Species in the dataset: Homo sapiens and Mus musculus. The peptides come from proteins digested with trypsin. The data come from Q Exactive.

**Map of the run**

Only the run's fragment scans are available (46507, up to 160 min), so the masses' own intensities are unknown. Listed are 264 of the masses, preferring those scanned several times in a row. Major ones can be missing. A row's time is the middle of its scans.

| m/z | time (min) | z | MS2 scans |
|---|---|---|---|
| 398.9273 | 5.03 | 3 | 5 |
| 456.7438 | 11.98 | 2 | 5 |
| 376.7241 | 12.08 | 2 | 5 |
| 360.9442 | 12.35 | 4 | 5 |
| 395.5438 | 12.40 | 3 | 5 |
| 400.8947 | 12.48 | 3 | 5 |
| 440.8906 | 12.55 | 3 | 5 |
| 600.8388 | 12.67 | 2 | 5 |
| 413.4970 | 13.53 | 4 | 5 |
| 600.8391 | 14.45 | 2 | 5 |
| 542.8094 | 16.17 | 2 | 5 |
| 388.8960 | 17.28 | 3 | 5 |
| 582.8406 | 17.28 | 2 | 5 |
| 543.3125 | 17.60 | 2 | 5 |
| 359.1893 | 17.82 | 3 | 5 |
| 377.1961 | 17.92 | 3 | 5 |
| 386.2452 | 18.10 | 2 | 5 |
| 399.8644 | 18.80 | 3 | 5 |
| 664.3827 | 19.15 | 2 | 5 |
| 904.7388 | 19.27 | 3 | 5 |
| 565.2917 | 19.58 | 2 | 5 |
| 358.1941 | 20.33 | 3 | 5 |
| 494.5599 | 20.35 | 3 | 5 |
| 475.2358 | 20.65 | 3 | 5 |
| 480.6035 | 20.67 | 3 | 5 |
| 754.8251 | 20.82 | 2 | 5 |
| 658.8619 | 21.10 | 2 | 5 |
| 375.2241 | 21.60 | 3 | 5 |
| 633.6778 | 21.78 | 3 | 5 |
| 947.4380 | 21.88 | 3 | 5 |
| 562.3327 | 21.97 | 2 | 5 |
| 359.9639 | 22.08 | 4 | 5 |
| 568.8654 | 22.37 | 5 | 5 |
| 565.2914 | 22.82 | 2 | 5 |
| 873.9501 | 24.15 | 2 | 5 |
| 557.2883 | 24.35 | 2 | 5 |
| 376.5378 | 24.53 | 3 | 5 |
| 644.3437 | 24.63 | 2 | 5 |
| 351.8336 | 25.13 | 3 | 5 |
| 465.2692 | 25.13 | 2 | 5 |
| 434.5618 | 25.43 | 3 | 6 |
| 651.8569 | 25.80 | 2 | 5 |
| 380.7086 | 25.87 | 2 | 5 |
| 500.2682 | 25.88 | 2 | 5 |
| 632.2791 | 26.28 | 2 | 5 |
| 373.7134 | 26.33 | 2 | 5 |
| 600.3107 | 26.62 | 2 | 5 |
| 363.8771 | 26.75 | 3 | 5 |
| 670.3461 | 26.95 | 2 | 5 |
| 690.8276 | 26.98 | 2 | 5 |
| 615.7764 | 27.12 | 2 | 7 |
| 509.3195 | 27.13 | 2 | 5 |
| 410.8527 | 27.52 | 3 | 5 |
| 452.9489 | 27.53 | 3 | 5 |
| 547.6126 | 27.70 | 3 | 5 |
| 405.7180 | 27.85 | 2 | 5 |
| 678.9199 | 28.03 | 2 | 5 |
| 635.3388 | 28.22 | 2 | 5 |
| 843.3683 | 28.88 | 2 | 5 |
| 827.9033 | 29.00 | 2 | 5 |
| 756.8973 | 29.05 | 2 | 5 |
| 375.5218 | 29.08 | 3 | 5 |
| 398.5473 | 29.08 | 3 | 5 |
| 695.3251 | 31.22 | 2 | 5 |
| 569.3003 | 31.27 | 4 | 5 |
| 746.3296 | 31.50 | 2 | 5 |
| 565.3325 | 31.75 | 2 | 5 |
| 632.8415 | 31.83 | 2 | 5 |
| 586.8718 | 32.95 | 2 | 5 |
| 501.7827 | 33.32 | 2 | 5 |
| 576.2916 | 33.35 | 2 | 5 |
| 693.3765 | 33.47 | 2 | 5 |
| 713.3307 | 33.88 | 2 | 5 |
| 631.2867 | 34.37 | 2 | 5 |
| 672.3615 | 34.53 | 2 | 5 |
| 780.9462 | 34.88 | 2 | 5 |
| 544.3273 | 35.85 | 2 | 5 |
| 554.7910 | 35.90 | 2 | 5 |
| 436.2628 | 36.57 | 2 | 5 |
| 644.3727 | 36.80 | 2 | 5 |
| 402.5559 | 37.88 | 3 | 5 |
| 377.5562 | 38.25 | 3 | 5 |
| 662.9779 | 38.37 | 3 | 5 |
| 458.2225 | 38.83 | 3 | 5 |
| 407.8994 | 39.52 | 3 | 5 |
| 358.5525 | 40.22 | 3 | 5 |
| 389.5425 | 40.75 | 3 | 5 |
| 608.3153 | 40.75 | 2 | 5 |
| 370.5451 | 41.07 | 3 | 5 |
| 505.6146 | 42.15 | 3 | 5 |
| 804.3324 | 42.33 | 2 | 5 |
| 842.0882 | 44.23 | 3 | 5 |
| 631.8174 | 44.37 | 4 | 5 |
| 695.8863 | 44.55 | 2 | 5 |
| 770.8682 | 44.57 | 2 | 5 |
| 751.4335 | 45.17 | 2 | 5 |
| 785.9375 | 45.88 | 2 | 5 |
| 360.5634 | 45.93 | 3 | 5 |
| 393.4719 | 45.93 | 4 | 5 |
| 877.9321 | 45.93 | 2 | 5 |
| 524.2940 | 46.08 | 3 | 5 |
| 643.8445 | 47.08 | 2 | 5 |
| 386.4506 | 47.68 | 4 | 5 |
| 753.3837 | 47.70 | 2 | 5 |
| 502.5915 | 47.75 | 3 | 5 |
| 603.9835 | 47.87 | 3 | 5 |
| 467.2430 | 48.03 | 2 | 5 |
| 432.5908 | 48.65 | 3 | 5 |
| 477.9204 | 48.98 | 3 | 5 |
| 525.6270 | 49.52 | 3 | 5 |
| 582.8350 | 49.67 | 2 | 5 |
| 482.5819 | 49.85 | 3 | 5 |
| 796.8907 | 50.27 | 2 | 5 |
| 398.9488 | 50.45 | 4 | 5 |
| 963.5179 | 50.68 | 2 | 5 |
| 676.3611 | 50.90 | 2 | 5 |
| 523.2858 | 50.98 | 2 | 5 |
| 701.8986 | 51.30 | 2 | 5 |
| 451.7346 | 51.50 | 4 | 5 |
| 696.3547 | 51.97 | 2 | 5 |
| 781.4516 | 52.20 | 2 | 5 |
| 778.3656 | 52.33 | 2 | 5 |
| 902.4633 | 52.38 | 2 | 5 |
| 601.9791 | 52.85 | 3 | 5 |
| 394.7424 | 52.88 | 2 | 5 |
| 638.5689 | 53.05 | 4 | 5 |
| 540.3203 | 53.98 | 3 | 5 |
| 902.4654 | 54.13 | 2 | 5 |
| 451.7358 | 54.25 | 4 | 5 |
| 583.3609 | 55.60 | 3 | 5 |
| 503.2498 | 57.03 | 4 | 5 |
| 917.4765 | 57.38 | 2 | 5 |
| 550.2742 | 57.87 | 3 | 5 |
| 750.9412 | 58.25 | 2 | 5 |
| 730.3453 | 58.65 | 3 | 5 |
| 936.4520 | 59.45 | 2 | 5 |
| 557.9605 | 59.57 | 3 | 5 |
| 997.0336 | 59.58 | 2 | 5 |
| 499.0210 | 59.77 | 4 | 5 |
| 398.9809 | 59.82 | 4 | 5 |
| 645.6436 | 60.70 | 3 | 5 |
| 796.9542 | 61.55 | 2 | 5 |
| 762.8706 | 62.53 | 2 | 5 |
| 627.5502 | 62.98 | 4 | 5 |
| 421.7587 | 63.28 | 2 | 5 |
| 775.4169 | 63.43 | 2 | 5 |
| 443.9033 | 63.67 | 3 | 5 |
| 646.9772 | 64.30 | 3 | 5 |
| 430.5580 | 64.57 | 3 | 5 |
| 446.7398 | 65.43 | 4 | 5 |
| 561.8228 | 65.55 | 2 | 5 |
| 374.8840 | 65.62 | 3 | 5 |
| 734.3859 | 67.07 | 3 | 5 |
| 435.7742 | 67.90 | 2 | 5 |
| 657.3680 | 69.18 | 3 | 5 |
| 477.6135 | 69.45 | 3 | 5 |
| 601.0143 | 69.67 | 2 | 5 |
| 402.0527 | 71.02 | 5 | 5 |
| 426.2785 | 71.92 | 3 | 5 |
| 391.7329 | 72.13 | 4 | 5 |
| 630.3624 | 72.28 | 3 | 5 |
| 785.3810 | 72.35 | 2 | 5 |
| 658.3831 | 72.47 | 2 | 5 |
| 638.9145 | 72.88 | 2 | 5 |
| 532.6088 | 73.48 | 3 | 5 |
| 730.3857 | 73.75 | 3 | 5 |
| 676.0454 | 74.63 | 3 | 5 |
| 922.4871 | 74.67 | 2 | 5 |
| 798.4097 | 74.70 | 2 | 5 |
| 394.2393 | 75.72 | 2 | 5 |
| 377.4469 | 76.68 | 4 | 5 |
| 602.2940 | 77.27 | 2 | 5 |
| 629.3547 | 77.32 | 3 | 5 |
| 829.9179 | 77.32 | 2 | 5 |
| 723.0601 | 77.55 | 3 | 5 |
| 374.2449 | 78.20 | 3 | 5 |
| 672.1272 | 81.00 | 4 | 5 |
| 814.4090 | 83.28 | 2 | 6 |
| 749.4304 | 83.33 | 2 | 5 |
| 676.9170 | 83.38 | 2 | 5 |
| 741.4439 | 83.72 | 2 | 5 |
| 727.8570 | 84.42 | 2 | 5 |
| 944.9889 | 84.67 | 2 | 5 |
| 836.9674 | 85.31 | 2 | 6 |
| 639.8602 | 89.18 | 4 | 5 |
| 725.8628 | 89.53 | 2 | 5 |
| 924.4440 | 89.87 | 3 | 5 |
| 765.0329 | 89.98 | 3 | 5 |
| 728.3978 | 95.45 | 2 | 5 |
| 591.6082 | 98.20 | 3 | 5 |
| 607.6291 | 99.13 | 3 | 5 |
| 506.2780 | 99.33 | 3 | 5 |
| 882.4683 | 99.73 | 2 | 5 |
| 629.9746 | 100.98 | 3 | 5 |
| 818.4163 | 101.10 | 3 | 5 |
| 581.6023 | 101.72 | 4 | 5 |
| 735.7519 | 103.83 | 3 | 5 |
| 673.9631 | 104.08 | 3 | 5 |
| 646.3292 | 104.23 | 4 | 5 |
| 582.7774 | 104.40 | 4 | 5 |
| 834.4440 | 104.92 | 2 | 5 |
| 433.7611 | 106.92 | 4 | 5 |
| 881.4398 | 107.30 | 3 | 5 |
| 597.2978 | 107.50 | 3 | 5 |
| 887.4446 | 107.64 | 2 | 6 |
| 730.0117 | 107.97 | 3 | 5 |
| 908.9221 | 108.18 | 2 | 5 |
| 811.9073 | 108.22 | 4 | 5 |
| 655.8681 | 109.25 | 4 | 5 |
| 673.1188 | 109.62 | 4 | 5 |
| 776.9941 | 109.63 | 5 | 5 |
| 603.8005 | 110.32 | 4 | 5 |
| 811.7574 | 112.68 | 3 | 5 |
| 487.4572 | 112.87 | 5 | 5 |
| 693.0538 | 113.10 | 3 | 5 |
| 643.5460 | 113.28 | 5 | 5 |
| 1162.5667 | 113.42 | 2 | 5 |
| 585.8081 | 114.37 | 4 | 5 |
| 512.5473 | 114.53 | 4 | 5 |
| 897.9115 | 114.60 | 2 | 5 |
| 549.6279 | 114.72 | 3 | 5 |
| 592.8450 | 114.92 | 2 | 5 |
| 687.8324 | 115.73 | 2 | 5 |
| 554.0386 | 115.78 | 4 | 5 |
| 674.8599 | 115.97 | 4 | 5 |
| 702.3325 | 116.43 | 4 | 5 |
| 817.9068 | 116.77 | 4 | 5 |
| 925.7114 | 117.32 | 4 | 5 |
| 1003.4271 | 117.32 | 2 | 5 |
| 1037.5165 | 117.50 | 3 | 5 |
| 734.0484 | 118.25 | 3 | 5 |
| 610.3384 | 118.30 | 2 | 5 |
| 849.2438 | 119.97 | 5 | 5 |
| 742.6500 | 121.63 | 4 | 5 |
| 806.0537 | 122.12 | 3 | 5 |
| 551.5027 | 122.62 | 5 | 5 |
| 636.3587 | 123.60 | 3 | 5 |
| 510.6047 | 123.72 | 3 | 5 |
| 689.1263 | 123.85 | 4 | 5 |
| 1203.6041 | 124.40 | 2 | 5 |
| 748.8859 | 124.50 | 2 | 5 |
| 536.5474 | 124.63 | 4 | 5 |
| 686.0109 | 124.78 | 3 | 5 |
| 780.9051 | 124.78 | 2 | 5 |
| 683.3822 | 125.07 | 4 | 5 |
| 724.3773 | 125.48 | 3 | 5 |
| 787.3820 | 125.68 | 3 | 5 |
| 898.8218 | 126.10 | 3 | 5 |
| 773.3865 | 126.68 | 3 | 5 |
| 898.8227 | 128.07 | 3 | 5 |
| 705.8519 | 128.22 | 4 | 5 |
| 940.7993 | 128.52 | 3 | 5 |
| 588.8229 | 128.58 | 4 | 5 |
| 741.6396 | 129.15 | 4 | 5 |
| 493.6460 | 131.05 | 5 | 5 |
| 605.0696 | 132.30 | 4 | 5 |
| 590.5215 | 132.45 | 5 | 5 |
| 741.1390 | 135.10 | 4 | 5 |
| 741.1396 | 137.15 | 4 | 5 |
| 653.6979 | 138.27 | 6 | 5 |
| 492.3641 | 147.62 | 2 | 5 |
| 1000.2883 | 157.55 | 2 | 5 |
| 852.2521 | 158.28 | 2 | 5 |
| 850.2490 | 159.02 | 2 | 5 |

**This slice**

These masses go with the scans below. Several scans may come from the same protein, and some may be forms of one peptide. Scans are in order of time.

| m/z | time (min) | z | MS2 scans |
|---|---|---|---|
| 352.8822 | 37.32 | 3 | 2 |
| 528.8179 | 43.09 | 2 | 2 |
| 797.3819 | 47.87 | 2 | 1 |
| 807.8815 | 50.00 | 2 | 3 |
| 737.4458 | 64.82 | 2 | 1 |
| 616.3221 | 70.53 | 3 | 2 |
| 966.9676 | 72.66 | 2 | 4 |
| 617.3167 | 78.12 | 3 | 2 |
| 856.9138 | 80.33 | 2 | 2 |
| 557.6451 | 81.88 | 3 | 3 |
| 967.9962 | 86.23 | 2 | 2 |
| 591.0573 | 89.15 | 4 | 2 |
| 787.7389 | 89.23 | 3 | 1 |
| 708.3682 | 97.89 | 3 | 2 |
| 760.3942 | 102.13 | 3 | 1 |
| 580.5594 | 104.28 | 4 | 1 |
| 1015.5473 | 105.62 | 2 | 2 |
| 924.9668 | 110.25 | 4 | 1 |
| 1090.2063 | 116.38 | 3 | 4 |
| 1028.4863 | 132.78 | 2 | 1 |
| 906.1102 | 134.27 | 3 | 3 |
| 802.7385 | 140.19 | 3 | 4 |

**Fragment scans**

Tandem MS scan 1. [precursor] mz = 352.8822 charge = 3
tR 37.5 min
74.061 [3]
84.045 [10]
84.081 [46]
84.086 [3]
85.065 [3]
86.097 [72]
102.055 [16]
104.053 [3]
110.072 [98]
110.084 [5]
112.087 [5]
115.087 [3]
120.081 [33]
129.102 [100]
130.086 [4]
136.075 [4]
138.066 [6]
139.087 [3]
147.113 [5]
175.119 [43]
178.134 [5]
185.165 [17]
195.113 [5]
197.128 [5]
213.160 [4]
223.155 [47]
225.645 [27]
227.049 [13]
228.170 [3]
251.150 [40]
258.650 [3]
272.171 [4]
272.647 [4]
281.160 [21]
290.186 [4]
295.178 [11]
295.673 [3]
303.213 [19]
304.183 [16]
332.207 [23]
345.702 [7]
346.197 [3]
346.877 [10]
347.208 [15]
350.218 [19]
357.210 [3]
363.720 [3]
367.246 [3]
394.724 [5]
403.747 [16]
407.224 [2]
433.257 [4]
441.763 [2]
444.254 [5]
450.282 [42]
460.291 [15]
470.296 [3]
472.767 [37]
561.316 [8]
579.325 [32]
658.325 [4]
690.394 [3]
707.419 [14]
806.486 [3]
Identified fragments:
y(1)	175.119
y(2)	303.213
y(3)	450.282
y(3)(2+)	225.645
y(4)	579.325
y(5)	707.419
y(6)	806.486
y(6)(2+)	403.747
y(7)(2+)	460.291
b(2)	251.150
b(3)	350.218
b(5)(2+)	304.183
b(7)(2+)	441.763
y(3)-NH3	433.257
y(4)-H2O	561.316
y(4)-H2O(2+)	281.160
y(5)-NH3	690.394
y(5)-NH3(2+)	345.702
b(3)-H2O	332.207
b(5)-H2O(2+)	295.178
a(2)	223.155
parent-H2O(3+)	346.877
parent-NH3(3+)	347.208
int(IV-CO)	185.165
int(IV)	213.160
int(VK)	228.170
int(VKE)	357.210
int(IVKE)	470.296
immonium E-H2O	84.045
immonium K-NH3	84.081
immonium L/I	86.097
immonium E	102.055
immonium H	110.072
immonium R-NH3	112.087
immonium F	120.081
Assignment: HIVKEFKR
P(correct): 99%
Next best: -

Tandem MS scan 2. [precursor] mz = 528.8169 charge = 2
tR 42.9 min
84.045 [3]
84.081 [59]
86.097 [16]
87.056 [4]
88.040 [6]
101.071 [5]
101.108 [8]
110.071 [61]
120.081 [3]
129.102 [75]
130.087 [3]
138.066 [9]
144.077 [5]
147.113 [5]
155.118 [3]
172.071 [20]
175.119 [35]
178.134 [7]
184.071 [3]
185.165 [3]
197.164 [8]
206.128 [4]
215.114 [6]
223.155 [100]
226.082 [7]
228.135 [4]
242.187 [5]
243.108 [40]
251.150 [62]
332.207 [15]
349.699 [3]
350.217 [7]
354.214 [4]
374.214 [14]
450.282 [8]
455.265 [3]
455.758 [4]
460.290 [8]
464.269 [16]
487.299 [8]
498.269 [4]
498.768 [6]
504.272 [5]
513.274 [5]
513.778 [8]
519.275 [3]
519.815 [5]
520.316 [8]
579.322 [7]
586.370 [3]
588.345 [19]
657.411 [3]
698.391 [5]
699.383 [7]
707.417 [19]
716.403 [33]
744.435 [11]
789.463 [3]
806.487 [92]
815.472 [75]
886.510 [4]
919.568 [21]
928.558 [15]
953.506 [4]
The same neutral mass as scan 1, at another charge, but 5 min later. Shared peaks include scan 1's b(2), b(3), y(1), y(3), y(4), y(5), y(6) and y(7)(2+).
Identified fragments:
y(1)	175.119
y(3)	450.282
y(4)	579.322
y(5)	707.417
y(5)(2+)	354.214
y(6)	806.487
y(7)	919.568
y(7)(2+)	460.290
b(2)	251.150
b(3)	350.217
y(6)-NH3	789.463
b(3)-H2O	332.207
a(2)	223.155
parent-H2O(2+)	519.815
immonium E-H2O	84.045
immonium K-NH3	84.081
immonium L/I	86.097
immonium K	101.108
immonium H	110.071
immonium F	120.081
Assignment: HIVKEFKR
P(correct): 99%
Next best: -
Probably mixed in: KIASAIVQAR (2+), giving b(2) 242.187, y(3) 374.214, y(5) 586.370, y(7) 744.435, y(8) 815.472, y(9) 928.558

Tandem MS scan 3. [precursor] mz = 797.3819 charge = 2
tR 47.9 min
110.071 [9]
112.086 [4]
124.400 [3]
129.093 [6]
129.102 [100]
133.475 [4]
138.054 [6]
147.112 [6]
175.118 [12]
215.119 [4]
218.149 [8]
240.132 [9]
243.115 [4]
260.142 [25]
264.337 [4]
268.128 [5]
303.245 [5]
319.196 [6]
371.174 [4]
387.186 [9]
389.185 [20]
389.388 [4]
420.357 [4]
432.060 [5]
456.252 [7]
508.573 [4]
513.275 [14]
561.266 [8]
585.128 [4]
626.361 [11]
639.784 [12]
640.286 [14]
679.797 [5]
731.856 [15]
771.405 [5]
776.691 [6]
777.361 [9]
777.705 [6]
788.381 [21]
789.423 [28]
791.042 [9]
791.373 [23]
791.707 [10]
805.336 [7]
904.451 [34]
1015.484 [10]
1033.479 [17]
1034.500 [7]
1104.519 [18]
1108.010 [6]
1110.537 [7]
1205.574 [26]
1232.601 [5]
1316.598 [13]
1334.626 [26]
Identified fragments:
y(1)	147.112
y(2)	218.149
y(3)	319.196
y(4)	456.252
y(5)	513.275
y(6)	626.361
y(7)	789.423
y(8)	904.451
y(9)	1033.479
y(10)	1104.519
y(11)	1205.574
y(12)	1334.626
y(13)(2+)	731.856
b(2)	260.142
b(3)	389.185
b(5)	561.266
b(7)	805.336
y(1)-H2O	129.102
y(7)-H2O	771.405
y(9)-H2O	1015.484
y(12)-H2O	1316.598
b(2)-NH3	243.115
b(3)-H2O	371.174
b(12)-H2O(2+)	679.797
parent-H2O(2+)	788.381
immonium H	110.071
Assignment: MKETAEN[Deamidated]YLGHTAK
P(correct): 99%
Next best: -

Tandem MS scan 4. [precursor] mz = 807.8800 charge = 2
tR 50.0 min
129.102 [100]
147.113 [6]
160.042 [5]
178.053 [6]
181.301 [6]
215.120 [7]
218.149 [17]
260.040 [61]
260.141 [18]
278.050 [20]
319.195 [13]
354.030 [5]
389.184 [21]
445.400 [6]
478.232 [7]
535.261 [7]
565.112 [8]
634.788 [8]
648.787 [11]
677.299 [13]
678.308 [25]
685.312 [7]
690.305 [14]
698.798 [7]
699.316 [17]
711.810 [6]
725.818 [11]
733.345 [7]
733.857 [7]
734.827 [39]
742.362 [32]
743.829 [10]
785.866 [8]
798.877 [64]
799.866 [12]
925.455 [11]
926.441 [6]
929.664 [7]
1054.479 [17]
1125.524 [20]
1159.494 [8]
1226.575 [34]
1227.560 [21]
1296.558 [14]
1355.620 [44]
Identified fragments: none
Assignment: none found

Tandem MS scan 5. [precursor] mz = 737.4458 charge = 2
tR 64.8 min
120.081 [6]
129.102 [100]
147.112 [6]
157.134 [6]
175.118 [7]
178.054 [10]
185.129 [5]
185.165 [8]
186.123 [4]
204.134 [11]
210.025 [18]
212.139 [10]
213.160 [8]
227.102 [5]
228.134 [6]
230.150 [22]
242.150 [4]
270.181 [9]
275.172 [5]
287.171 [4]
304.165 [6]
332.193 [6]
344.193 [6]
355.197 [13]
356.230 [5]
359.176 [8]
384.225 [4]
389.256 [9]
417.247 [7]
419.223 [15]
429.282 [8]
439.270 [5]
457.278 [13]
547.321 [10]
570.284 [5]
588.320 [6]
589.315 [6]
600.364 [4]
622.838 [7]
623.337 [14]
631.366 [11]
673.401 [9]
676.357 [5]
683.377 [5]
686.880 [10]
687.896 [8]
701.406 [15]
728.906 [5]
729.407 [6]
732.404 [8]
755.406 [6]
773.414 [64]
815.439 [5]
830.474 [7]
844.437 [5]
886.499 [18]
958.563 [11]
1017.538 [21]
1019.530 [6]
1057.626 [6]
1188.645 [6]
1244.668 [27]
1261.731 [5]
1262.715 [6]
Identified fragments:
y(1)	147.112
y(3)	275.172
y(8)	830.474
y(9)	958.563
y(10)	1057.626
y(12)	1261.731
y(12)(2+)	631.366
y(13)(2+)	687.896
b(2)	213.160
b(3)	270.181
b(4)	417.247
b(11)(2+)	600.364
y(1)-H2O	129.102
a(2)	185.165
a(4)	389.256
immonium F	120.081
Assignment: VLGFVKVAKEQGAK
P(correct): 90%
Next best: -

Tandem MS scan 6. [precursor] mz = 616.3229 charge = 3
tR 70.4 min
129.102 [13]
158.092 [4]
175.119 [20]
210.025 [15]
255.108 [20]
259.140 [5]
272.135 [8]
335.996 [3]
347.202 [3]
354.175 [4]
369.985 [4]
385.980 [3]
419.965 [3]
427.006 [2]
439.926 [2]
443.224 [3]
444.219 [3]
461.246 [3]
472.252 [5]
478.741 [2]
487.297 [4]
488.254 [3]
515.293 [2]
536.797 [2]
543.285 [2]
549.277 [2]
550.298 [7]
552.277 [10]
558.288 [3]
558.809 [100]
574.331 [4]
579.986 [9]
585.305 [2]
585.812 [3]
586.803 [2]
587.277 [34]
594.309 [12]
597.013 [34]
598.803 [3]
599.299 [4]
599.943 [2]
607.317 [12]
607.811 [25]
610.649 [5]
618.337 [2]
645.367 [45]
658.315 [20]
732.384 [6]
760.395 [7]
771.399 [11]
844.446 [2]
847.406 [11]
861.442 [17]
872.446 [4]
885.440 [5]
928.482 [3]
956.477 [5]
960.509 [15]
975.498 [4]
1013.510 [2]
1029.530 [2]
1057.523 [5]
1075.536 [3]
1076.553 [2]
Identified fragments:
y(1)	175.119
y(4)	487.297
y(5)	618.337
y(6)	732.384
y(7)	847.406
y(8)	975.498
y(8)(2+)	488.254
y(9)	1076.553
b(4)	444.219
b(5)	543.285
b(6)	658.315
b(7)	771.399
b(8)	872.446
b(10)(2+)	558.288
y(1)-NH3	158.092
y(10)-NH3(2+)	586.803
b(10)-H2O(2+)	549.277
a(5)	515.293
a(8)	844.446
parent-NH3(3+)	610.649
Assignment: RETGVDLTKDNMALQR
P(correct): 90%
Next best: -

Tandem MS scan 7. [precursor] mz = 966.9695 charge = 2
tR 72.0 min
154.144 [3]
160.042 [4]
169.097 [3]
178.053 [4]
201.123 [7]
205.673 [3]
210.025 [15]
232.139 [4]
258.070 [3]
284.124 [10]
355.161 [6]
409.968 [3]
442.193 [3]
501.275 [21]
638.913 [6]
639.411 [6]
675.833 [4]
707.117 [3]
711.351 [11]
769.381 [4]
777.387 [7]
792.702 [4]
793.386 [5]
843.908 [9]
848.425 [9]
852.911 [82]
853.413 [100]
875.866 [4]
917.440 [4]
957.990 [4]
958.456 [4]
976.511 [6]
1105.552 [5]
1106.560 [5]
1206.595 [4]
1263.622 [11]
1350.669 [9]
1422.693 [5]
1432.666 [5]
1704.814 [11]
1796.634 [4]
Identified fragments:
y(2)	232.139
y(5)	501.275
y(7)	777.387
y(8)	848.425
y(9)	976.511
y(10)	1105.552
y(11)	1206.595
y(12)	1263.622
y(13)	1350.669
y(13)(2+)	675.833
y(14)(2+)	711.351
y(17)	1704.814
y(17)(2+)	852.911
y(18)(2+)	917.440
b(14)	1432.666
y(17)-H2O(2+)	843.908
a(2)	201.123
parent-NH3(2+)	958.456
int(PA)	169.097
int(PAD)	284.124
int(PADA)	355.161
int(PADAS)	442.193
y(17)(2+) iso1	853.413
y(10) iso1	1106.560
Assignment: VEPADASGTEKAFEPATGR
P(correct): 99%
Next best: -

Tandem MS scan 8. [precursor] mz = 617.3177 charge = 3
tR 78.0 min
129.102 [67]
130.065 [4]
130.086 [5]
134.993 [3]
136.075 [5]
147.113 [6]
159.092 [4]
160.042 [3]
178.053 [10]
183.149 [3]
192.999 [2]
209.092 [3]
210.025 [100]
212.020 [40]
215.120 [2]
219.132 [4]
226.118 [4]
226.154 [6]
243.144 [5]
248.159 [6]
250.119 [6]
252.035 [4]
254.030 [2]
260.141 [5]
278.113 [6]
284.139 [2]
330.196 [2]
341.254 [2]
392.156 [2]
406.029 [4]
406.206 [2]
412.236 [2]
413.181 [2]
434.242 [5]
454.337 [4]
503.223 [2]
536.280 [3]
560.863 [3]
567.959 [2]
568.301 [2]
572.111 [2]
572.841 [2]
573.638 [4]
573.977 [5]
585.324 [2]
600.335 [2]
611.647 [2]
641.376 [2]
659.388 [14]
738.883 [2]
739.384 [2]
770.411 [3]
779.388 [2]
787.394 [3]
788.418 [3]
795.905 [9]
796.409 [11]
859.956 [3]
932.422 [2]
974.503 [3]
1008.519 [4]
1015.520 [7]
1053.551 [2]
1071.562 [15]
Identified fragments:
y(1)	147.113
y(2)	248.159
y(3)	434.242
y(5)	659.388
y(5)(2+)	330.196
y(6)	788.418
y(7)	974.503
y(8)	1071.562
y(8)(2+)	536.280
y(9)(2+)	600.335
y(11)(2+)	738.883
y(12)(2+)	795.905
y(13)(2+)	859.956
y(13)(3+)	573.638
b(2)	260.141
b(6)	779.388
y(1)-H2O	129.102
y(1)-NH3	130.086
y(5)-H2O	641.376
y(6)-H2O	770.411
y(8)-H2O	1053.551
y(12)-NH3(2+)	787.394
parent-NH3(3+)	611.647
int(NYN)	392.156
int(KNY)	406.206
int(KPW)	412.236
int(PWE)	413.181
immonium Y	136.075
immonium W	159.092
y(13)(3+) iso1	573.977
y(11)(2+) iso1	739.384
y(12)(2+) iso1	796.409
Assignment: MKNYNKPWEPKWTK
P(correct): 99%
Next best: -

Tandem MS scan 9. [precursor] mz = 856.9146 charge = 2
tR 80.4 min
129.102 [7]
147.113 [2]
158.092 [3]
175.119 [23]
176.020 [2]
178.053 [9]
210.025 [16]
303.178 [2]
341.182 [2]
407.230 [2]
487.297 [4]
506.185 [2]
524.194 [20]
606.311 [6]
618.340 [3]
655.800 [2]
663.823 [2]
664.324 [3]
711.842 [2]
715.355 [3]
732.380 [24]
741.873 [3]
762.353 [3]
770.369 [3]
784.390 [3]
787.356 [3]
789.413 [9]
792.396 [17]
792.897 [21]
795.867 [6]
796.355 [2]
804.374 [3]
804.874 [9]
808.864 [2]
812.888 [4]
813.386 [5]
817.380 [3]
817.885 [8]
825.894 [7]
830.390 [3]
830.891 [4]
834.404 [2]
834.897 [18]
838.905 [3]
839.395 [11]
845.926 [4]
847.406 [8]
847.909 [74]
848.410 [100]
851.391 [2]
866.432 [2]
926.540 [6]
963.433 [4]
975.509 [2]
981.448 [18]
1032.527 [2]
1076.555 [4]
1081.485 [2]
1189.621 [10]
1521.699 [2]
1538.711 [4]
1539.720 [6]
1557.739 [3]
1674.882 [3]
Identified fragments: none
Assignment: unidentified

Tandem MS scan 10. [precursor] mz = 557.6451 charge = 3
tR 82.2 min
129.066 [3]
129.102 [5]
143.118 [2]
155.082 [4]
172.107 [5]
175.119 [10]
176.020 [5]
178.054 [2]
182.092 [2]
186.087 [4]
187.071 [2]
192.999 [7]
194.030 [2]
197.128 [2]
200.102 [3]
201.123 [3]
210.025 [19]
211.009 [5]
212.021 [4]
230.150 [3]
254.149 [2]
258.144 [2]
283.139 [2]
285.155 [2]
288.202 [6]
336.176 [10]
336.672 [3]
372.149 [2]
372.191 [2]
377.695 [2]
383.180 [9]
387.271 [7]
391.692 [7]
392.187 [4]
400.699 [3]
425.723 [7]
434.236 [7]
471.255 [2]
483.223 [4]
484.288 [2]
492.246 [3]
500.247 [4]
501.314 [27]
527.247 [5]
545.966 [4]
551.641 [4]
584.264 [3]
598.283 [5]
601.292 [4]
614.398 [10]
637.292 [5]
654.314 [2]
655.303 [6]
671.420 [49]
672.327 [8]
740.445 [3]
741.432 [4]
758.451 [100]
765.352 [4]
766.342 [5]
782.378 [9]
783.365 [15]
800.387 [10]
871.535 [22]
Identified fragments:
y(1)	175.119
y(2)	288.202
y(3)	387.271
y(4)	501.314
y(5)	614.398
y(6)	671.420
y(7)	758.451
y(8)	871.535
b(2)	200.102
b(7)	672.327
b(7)(2+)	336.672
b(8)	800.387
b(8)(2+)	400.699
y(4)-NH3	484.288
y(7)-H2O	740.445
b(2)-H2O	182.092
b(3)-H2O	283.139
b(5)-NH3	527.247
b(6)-NH3	598.283
b(7)-H2O	654.314
b(7)-NH3	655.303
b(8)-H2O	782.378
b(8)-NH3	783.365
b(8)-H2O(2+)	391.692
b(8)-NH3(2+)	392.187
b(10)-NH3(2+)	492.246
a(2)	172.107
parent-H2O(3+)	551.641
int(AG)	129.066
int(GQ)	186.087
int(DA)	187.071
int(IS)	201.123
int(TK)	230.150
int(ISG)	258.144
int(GLN)	285.155
int(DAGQ)	372.149
Assignment: QATKDAGQISGLNVLR
P(correct): 99%
Next best: -

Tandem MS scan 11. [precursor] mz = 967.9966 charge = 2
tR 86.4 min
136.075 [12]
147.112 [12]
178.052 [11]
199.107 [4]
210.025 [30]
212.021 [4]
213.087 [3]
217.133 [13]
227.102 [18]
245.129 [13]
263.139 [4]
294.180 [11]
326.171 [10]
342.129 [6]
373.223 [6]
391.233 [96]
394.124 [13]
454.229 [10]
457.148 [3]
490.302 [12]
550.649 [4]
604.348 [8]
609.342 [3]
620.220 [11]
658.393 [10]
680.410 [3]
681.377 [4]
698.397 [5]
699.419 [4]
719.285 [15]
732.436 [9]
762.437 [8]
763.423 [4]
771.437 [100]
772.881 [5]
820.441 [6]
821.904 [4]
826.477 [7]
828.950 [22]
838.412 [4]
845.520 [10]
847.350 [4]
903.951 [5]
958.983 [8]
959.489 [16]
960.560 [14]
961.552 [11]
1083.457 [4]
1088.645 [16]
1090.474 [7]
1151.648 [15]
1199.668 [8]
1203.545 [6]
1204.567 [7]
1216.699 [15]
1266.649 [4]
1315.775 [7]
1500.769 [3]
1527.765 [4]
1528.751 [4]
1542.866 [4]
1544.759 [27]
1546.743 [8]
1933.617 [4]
Identified fragments:
y(1)	147.112
y(2)	294.180
y(3)	391.233
y(4)	490.302
y(5)	604.348
y(6)	732.436
y(7)	845.520
y(8)	960.560
y(9)	1088.645
y(10)	1216.699
y(11)	1315.775
y(11)(2+)	658.393
y(13)(2+)	771.437
y(14)(2+)	828.950
b(3)	394.124
b(5)	620.220
b(6)	719.285
b(7)	847.350
b(9)	1090.474
b(10)	1203.545
b(13)	1544.759
b(13)(2+)	772.881
y(3)-H2O	373.223
y(10)-NH3	1199.668
y(13)-H2O(2+)	762.437
y(14)-NH3(2+)	820.441
parent-H2O(2+)	958.983
parent-NH3(2+)	959.489
int(PE-CO)	199.107
int(DP)	213.087
int(PF-CO)	217.133
int(PE)	227.102
int(PF)	245.129
int(PEV)	326.171
int(DPE)	342.129
int(PEVQ)	454.229
immonium Y	136.075
Assignment: YDDPEVQKDIKNVPFK
P(correct): 99%
Next best: -

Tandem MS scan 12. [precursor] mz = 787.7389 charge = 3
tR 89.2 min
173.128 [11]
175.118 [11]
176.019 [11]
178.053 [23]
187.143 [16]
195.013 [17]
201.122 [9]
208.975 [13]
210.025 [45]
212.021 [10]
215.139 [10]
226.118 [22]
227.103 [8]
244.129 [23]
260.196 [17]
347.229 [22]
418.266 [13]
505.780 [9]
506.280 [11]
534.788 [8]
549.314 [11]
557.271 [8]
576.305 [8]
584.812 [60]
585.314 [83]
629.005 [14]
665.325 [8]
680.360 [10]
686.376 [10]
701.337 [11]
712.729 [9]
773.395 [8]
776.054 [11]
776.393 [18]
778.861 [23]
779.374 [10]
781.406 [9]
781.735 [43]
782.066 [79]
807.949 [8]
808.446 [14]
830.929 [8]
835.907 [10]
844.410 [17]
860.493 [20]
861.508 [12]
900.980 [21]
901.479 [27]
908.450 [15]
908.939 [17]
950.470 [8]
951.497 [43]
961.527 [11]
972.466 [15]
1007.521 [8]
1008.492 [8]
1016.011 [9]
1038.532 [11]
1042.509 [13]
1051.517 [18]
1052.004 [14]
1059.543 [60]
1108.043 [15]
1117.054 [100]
Identified fragments:
y(2)	260.196
y(3)	347.229
y(4)	418.266
y(9)	961.527
y(15)(2+)	807.949
y(17)(2+)	900.980
y(18)(2+)	951.497
y(19)(2+)	1016.011
y(20)(2+)	1059.543
y(21)(2+)	1117.054
b(2)	244.129
b(12)(2+)	665.325
b(16)(2+)	844.410
b(17)(2+)	908.450
b(18)(2+)	972.466
b(20)(2+)	1051.517
b(21)(2+)	1108.043
y(4)-NH3(2+)	201.122
y(19)-NH3(2+)	1007.521
b(2)-H2O	226.118
b(2)-NH3	227.103
b(10)-NH3(2+)	557.271
b(15)-H2O(2+)	778.861
b(15)-NH3(2+)	779.374
b(16)-NH3(2+)	835.907
b(20)-H2O(2+)	1042.509
parent-H2O(3+)	781.735
parent-NH3(3+)	782.066
y(15)(2+) iso1	808.446
y(17)(2+) iso1	901.479
Assignment: KDSETGENIRQAASSLQQASLK
P(correct): 99%
Next best: -

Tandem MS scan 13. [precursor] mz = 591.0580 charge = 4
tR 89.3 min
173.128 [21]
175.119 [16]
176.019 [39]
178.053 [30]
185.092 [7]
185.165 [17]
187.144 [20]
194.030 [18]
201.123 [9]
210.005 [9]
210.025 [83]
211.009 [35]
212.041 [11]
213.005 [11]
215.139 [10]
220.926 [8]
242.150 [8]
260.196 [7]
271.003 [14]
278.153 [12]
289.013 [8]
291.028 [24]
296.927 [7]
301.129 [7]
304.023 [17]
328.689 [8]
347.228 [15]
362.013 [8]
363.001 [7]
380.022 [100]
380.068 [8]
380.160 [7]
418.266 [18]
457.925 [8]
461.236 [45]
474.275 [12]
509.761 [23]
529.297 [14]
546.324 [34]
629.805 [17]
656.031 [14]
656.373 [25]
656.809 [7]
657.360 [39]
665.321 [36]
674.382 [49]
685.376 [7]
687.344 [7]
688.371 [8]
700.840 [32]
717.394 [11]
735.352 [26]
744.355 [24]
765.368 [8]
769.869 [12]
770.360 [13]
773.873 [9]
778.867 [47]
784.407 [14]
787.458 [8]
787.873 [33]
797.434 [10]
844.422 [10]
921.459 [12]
Same neutral mass as scan 12, in a different charge state and at about the same time. Recurring here: scan 12's b(12)(2+), b(16)(2+), y(2), y(3) and y(4).
Identified fragments:
y(2)	260.196
y(3)	347.228
y(4)	418.266
y(5)	546.324
y(6)	674.382
y(7)	787.458
b(11)(2+)	629.805
b(12)(2+)	665.321
b(13)(2+)	700.840
b(14)(2+)	744.355
b(15)(2+)	787.873
b(16)(2+)	844.422
y(4)-NH3(2+)	201.123
y(5)-NH3	529.297
y(6)-H2O	656.373
y(6)-NH3	657.360
y(6)-H2O(2+)	328.689
y(13)-H2O(2+)	685.376
b(6)-NH3(2+)	301.129
b(12)-NH3(2+)	656.809
b(14)-H2O(2+)	735.352
b(15)-H2O(2+)	778.867
Assignment: KDSETGENIRQAASSLQQASLK
P(correct): 90%
Next best: -

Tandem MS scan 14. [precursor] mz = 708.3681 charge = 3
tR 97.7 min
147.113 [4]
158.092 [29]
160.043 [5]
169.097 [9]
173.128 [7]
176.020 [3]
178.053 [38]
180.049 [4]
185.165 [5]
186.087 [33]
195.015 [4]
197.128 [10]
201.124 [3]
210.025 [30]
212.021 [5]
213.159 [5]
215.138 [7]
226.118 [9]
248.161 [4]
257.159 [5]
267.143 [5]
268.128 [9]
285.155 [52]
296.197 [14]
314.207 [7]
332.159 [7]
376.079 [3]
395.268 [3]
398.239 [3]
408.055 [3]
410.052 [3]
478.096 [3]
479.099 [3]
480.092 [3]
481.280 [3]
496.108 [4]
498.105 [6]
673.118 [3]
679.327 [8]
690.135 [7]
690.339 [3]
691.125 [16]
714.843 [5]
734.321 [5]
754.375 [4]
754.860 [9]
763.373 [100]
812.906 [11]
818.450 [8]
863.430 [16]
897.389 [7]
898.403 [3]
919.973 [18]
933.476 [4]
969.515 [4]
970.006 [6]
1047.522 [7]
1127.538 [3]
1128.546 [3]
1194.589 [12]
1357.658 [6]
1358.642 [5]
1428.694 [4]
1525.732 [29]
Identified fragments:
y(1)	147.113
y(2)	248.161
y(7)	818.450
y(8)	933.476
y(9)	1047.522
y(10)	1194.589
y(11)	1357.658
y(11)(2+)	679.327
y(12)	1428.694
y(12)(2+)	714.843
y(13)	1525.732
y(13)(2+)	763.373
y(14)(2+)	812.906
y(15)(2+)	863.430
y(16)(2+)	919.973
y(17)(2+)	969.515
b(2)	186.087
b(3)	285.155
b(4)	398.239
y(13)-H2O(2+)	754.375
y(13)-NH3(2+)	754.860
b(3)-H2O	267.143
b(3)-NH3	268.128
b(5)-H2O	481.280
a(2)	158.092
a(3)	257.159
int(PA)	169.097
int(TV-CO)	173.128
int(VI-CO)	185.165
int(VP)	197.128
int(TV)	201.124
int(VI)	213.159
int(IT)	215.138
int(VIT-H2O)	296.197
int(VIT)	314.207
int(PAY)	332.159
Assignment: NAVITVPAYFNDSQRQATK
P(correct): 99%
Next best: -

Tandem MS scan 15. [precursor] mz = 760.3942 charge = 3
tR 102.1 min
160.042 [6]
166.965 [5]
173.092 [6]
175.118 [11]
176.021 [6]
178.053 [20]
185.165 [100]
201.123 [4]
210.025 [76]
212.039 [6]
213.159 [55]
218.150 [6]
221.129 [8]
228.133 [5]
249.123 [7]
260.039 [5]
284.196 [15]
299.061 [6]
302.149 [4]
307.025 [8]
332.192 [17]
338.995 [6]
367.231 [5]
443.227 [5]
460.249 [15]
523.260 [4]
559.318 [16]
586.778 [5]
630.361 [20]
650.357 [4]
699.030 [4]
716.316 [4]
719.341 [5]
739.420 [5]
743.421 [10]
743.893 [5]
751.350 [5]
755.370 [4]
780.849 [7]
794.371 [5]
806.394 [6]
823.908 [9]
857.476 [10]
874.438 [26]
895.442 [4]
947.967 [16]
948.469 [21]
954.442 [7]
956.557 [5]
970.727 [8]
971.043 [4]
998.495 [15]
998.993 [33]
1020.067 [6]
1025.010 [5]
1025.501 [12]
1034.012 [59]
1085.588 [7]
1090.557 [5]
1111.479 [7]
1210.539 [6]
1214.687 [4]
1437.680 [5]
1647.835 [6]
Identified fragments:
y(2)	218.150
y(3)	332.192
y(4)	460.249
y(5)	559.318
y(6)	630.361
y(8)	857.476
y(9)	956.557
y(10)	1085.588
y(14)(2+)	743.893
y(15)(2+)	823.908
y(16)(2+)	874.438
y(17)(2+)	947.967
y(18)(2+)	998.495
y(19)(2+)	1034.012
y(20)(2+)	1090.557
b(2)	213.159
b(3)	284.196
y(2)-NH3	201.123
y(4)-NH3	443.227
y(19)-H2O(2+)	1025.010
y(19)-NH3(2+)	1025.501
b(4)-H2O	367.231
a(2)	185.165
int(AT)	173.092
int(TF-CO)	221.129
int(NL)	228.133
int(TF)	249.123
y(17)(2+) iso1	948.469
y(18)(2+) iso1	998.993
Assignment: VIATFTC[Carbamidomethyl]SGEKEVNLAVQNAK
P(correct): 99%
Next best: -

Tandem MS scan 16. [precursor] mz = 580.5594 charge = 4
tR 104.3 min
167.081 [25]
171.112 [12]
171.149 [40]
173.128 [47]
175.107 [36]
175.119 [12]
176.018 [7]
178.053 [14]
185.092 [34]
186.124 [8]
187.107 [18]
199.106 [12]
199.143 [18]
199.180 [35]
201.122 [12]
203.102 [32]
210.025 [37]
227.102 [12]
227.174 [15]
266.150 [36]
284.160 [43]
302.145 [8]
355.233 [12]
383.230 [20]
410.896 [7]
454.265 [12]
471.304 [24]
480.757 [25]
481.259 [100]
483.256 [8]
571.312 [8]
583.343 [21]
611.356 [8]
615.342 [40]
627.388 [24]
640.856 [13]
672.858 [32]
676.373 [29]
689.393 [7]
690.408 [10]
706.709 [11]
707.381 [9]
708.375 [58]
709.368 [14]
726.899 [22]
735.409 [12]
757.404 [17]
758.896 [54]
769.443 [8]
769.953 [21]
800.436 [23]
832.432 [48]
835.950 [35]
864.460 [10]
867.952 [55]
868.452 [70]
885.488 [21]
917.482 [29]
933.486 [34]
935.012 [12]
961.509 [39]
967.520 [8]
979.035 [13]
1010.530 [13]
Identified fragments:
y(1)	175.119
y(4)	471.304
y(11)(2+)	615.342
y(12)(2+)	672.858
y(13)(2+)	708.375
y(14)(2+)	758.896
y(15)(2+)	832.432
y(16)(2+)	867.952
y(17)(2+)	917.482
y(19)(2+)	1010.530
b(2)	203.102
y(7)-NH3	757.404
y(11)-CH4SO(2+)	583.343
y(12)-CH4SO(2+)	640.856
y(13)-CH4SO(2+)	676.373
y(14)-CH4SO(2+)	726.899
y(15)-CH4SO(2+)	800.436
y(16)-CH4SO(2+)	835.950
y(17)-CH4SO(2+)	885.488
b(2)-H2O	185.092
a(2)	175.107
int(PSV-H2O)	266.150
int(PSV)	284.160
int(PSVV)	383.230
int(PSVVA)	454.265
y(16)(2+) iso1	868.452
Assignment: TTPSVVAFTADGERLVGM[Oxidation]PAKR
P(correct): 99%
Next best: -

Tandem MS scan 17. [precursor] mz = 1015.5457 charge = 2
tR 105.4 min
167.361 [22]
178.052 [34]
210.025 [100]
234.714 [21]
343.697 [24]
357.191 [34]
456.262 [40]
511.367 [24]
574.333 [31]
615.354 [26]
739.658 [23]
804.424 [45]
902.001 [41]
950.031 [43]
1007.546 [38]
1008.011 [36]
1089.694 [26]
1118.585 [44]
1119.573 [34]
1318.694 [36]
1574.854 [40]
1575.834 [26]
Identified fragments:
y(6)	615.354
y(10)	1118.585
y(12)	1318.694
y(14)	1574.854
y(17)(2+)	950.031
b(3)	357.191
b(4)	456.262
Assignment: MPKVQQTVQDLFGRAPSK
P(correct): 90%
Next best: -

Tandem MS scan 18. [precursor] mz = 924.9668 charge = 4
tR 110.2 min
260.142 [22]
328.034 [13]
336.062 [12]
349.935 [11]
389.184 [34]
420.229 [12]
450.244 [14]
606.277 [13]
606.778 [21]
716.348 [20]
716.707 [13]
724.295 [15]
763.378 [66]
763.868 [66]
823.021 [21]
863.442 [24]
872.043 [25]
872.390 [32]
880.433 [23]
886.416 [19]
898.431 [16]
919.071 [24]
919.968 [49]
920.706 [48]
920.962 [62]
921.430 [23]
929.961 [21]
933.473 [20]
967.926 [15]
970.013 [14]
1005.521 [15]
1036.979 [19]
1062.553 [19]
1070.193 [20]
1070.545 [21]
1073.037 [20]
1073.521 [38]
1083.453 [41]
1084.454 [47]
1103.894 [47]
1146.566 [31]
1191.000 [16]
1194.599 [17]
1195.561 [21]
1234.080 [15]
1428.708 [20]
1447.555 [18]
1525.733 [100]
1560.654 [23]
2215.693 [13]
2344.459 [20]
Relative to scan 14, the neutral mass is about 1573.76 Da heavier. Shared peaks include scan 14's y(8), y(10), y(12), y(13), y(13)(2+), y(15)(2+) and y(16)(2+).
Identified fragments:
y(8)	933.473
y(10)	1194.599
y(12)	1428.708
y(13)	1525.733
y(13)(2+)	763.378
y(15)(2+)	863.442
y(16)(2+)	919.968
y(31)(3+)	1146.566
b(2)	260.142
b(3)	389.184
b(16)(2+)	880.433
b(17)(2+)	929.961
b(17)-H2O(2+)	920.962
b(17)-NH3(2+)	921.430
parent-NH3(4+)	920.706
Assignment: MKETAENYLGHTAKNAVITVPAYFNDSQRQATK
P(correct): 90%
Next best: -

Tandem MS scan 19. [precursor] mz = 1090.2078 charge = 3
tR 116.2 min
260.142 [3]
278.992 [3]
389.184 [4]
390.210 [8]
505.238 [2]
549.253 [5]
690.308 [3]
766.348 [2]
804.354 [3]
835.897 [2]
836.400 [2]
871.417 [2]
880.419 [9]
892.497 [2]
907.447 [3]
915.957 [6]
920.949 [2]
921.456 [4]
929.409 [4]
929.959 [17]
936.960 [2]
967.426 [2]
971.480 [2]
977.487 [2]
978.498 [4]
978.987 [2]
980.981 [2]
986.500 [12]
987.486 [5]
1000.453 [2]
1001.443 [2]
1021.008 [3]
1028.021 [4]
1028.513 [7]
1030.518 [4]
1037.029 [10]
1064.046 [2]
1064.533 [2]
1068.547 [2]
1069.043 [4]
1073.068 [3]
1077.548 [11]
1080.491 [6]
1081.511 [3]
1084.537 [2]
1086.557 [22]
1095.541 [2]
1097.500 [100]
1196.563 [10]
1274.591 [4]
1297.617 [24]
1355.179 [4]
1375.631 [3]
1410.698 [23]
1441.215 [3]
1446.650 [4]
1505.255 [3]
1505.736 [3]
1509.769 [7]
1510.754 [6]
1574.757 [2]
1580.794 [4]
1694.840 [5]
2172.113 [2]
Compared with scan 18, the neutral mass is about 428.24 Da lighter. The peaks in common include that scan's b(2), b(3), b(16)(2+) and b(17)(2+). Shifted by that mass, divided by the ion's charge: scan 18's y(8) to 505.238 (y(4) here), y(10) to 766.348 (y(6) here), y(12) to 1000.453 (y(8) here), y(13) to 1097.500 (y(9) here), y(13)(2+) to 549.253 (y(9)(2+) here).
Identified fragments:
y(3)	390.210
y(4)	505.238
y(6)	766.348
y(7)	929.409
y(8)	1000.453
y(9)	1097.500
y(9)(2+)	549.253
y(10)	1196.563
y(11)	1297.617
y(12)	1410.698
y(13)	1509.769
y(14)	1580.794
y(15)	1694.840
y(27)(2+)	1505.255
b(2)	260.142
b(3)	389.184
b(6)	690.308
b(7)	804.354
b(8)	967.426
b(9)	1080.491
b(11)	1274.591
b(12)	1375.631
b(13)	1446.650
b(14)	1574.757
b(16)(2+)	880.419
b(17)(2+)	929.959
b(18)(2+)	986.500
b(19)(2+)	1037.029
b(20)	2172.113
b(20)(2+)	1086.557
b(15)-H2O(2+)	835.897
b(15)-NH3(2+)	836.400
b(16)-H2O(2+)	871.417
b(17)-H2O(2+)	920.949
b(17)-NH3(2+)	921.456
b(18)-H2O(2+)	977.487
b(19)-H2O(2+)	1028.021
b(19)-NH3(2+)	1028.513
b(20)-H2O(2+)	1077.548
parent-NH3(3+)	1084.537
Assignment: MKETAENYLGHTAKNAVITVPAYFNDSQR
P(correct): 99%
Next best: -

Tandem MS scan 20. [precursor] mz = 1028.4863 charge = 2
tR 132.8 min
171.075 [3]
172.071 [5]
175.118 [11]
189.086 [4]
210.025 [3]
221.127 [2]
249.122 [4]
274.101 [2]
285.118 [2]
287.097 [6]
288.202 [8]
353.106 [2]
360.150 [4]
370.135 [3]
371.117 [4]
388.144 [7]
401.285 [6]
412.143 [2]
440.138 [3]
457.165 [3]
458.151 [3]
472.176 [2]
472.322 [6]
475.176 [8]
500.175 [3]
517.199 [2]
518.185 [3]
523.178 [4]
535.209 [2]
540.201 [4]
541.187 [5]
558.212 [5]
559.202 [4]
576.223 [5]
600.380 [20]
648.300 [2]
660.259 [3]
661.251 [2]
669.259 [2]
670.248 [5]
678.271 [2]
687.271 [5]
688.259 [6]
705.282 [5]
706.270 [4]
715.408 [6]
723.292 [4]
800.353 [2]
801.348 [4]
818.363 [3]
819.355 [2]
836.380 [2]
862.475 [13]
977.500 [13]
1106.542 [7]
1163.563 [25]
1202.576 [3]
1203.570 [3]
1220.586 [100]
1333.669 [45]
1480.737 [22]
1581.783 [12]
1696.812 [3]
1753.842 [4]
Identified fragments:
y(1)	175.118
y(2)	288.202
y(3)	401.285
y(4)	472.322
y(5)	600.380
y(6)	715.408
y(7)	862.475
y(8)	977.500
y(9)	1106.542
y(10)	1163.563
y(11)	1220.586
y(12)	1333.669
y(13)	1480.737
y(14)	1581.783
y(15)	1696.812
y(16)	1753.842
b(2)	189.086
b(4)	360.150
b(5)	475.176
b(6)	576.223
b(7)	723.292
b(8)	836.380
y(11)-H2O	1202.576
b(2)-H2O	171.075
b(3)-H2O	285.118
b(5)-H2O	457.165
b(5)-NH3	458.151
b(6)-H2O	558.212
b(6)-NH3	559.202
b(7)-H2O	705.282
b(7)-NH3	706.270
b(8)-H2O	818.363
b(8)-NH3	819.355
int(NG)	172.071
int(TF-CO)	221.127
int(TF)	249.122
int(GDT)	274.101
int(NGD)	287.097
int(TNGD)	388.144
y(11)-H2O iso1	1203.570
Assignment: STNGDTFLGGEDFDQALLR
P(correct): 99%
Next best: -

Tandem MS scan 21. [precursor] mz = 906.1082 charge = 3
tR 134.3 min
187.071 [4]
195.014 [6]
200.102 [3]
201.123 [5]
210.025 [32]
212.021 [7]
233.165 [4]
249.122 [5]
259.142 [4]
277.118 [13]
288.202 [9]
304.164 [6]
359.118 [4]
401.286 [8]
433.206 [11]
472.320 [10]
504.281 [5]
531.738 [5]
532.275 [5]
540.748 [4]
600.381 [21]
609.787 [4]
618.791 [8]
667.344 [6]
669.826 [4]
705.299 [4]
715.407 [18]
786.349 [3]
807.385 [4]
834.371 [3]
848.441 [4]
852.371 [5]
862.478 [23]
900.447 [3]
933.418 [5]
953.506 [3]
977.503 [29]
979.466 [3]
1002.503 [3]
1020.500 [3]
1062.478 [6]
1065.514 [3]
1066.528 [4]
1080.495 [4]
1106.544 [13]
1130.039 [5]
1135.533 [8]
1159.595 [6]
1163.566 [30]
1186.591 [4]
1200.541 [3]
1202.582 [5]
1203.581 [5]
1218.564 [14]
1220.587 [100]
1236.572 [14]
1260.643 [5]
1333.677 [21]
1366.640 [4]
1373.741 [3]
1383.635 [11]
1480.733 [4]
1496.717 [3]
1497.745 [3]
Relative to scan 20, the neutral mass is about 660.34 Da heavier. Shared peaks include that scan's y(6), y(7), y(8), y(9), y(10), y(11), y(12) and y(13). Moved by the same mass: scan 20's b(4) to 1020.500 (b(10) here), b(5) to 1135.533 (b(11) here), b(6) to 1236.572 (b(12) here), b(7) to 1383.635 (b(13) here), b(8) to 1496.717 (b(14) here).
Identified fragments:
y(2)	288.202
y(3)	401.286
y(4)	472.320
y(5)	600.381
y(6)	715.407
y(7)	862.478
y(8)	977.503
y(9)	1106.544
y(10)	1163.566
y(11)	1220.587
y(12)	1333.677
y(12)(2+)	667.344
y(13)	1480.733
b(3)	304.164
b(4)	433.206
b(5)	532.275
b(8)	848.441
b(10)	1020.500
b(11)	1135.533
b(12)	1236.572
b(12)(2+)	618.791
b(13)	1383.635
b(14)	1496.717
y(11)-H2O	1202.582
b(12)-H2O	1218.564
b(12)-H2O(2+)	609.787
a(5)	504.281
int(GE)	187.071
int(QA)	200.102
int(TF)	249.122
int(FE)	277.118
int(GGED)	359.118
y(11)-H2O iso1	1203.581
Assignment: GVFEVKSTN[Deamidated]GDTFLGGEDFDQALLR
P(correct): 95%
Next best: -

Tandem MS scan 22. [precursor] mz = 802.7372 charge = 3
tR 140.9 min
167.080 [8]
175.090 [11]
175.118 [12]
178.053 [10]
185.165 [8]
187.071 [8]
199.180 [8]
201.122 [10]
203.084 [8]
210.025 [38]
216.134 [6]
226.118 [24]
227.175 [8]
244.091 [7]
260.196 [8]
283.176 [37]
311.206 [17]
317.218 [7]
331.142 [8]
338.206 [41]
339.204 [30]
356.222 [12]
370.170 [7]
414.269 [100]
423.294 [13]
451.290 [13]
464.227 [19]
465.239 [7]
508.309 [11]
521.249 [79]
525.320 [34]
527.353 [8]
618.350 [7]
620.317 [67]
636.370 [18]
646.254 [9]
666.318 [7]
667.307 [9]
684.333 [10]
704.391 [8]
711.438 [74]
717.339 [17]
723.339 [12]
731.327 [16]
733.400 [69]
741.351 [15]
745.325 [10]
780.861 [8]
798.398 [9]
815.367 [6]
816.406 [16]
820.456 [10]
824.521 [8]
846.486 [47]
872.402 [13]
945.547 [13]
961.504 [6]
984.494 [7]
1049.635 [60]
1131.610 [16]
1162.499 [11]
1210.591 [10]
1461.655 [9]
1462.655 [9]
Identified fragments:
y(1)	175.118
y(4)	464.227
y(5)	521.249
y(6)	620.317
y(7)	733.400
y(8)	846.486
y(9)	945.547
y(11)	1131.610
b(2)	203.084
b(3)	331.142
b(6)	646.254
b(11)	1162.499
b(14)	1461.655
b(14)(2+)	731.327
b(15)(2+)	780.861
a(2)	175.090
b(14) iso1	1462.655
Assignment: AMQDAEVSKSDIGEVILVGGMTR
P(correct): 99%
Next best: -

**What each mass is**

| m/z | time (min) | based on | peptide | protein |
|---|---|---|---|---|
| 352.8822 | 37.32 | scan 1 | HIVKEFKR | HSPA9 |
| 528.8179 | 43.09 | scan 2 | HIVKEFKR | HSPA9 |
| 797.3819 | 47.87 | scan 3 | MKETAEN[Deamidated]YLGHTAK | HSPA9 |
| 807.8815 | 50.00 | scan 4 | unlabelled | - |
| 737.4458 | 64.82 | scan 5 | VLGFVKVAKEQGAK | ALDH9A1 |
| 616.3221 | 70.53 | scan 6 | RETGVDLTKDNMALQR | HSPA9 |
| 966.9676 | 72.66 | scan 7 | VEPADASGTEKAFEPATGR | ALDH9A1 |
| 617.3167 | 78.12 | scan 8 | MKNYNKPWEPKWTK | MT-ATP8 |
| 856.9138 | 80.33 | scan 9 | unlabelled | - |
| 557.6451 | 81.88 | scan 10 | QATKDAGQISGLNVLR | HSPA9 |
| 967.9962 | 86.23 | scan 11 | YDDPEVQKDIKNVPFK | HSPA9 |
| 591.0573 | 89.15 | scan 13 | KDSETGENIRQAASSLQQASLK | HSPA9 |
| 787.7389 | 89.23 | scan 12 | KDSETGENIRQAASSLQQASLK | HSPA9 |
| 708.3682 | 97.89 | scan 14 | NAVITVPAYFNDSQRQATK | HSPA9 (or a close relative) |
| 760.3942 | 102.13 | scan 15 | VIATFTC[Carbamidomethyl]SGEKEVNLAVQNAK | ALDH9A1 |
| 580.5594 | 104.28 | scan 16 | TTPSVVAFTADGERLVGM[Oxidation]PAKR | HSPA9 |
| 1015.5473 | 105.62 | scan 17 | MPKVQQTVQDLFGRAPSK | HSPA9 |
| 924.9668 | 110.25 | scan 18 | MKETAENYLGHTAKNAVITVPAYFNDSQRQATK | HSPA9 |
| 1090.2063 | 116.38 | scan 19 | MKETAENYLGHTAKNAVITVPAYFNDSQR | HSPA9 |
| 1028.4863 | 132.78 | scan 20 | STNGDTFLGGEDFDQALLR | HSPA9 |
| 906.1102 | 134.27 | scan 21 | GVFEVKSTN[Deamidated]GDTFLGGEDFDQALLR | HSPA9 |
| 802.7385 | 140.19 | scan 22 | AMQDAEVSKSDIGEVILVGGMTR | HSPA9 |

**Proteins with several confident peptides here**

- Scans 1, 2, 3, 6, 10, 11, 12, 13, 14, 16, 17, 18, 19, 20, 21 and 22: 14 peptides of Stress-70 protein, mitochondrial (HSPA9, P38646). These scans cover residues 86-107, 128-143, 174-218, 260-307, 369-409 and 625-646 of its 679 residues. 1 of the peptides could also come from a close relative.
- Scans 5, 7 and 15: 3 peptides of 4-trimethylaminobutyraldehyde dehydrogenase (ALDH9A1, P49189). These scans cover residues 20-59 and 339-352 of its 494 residues.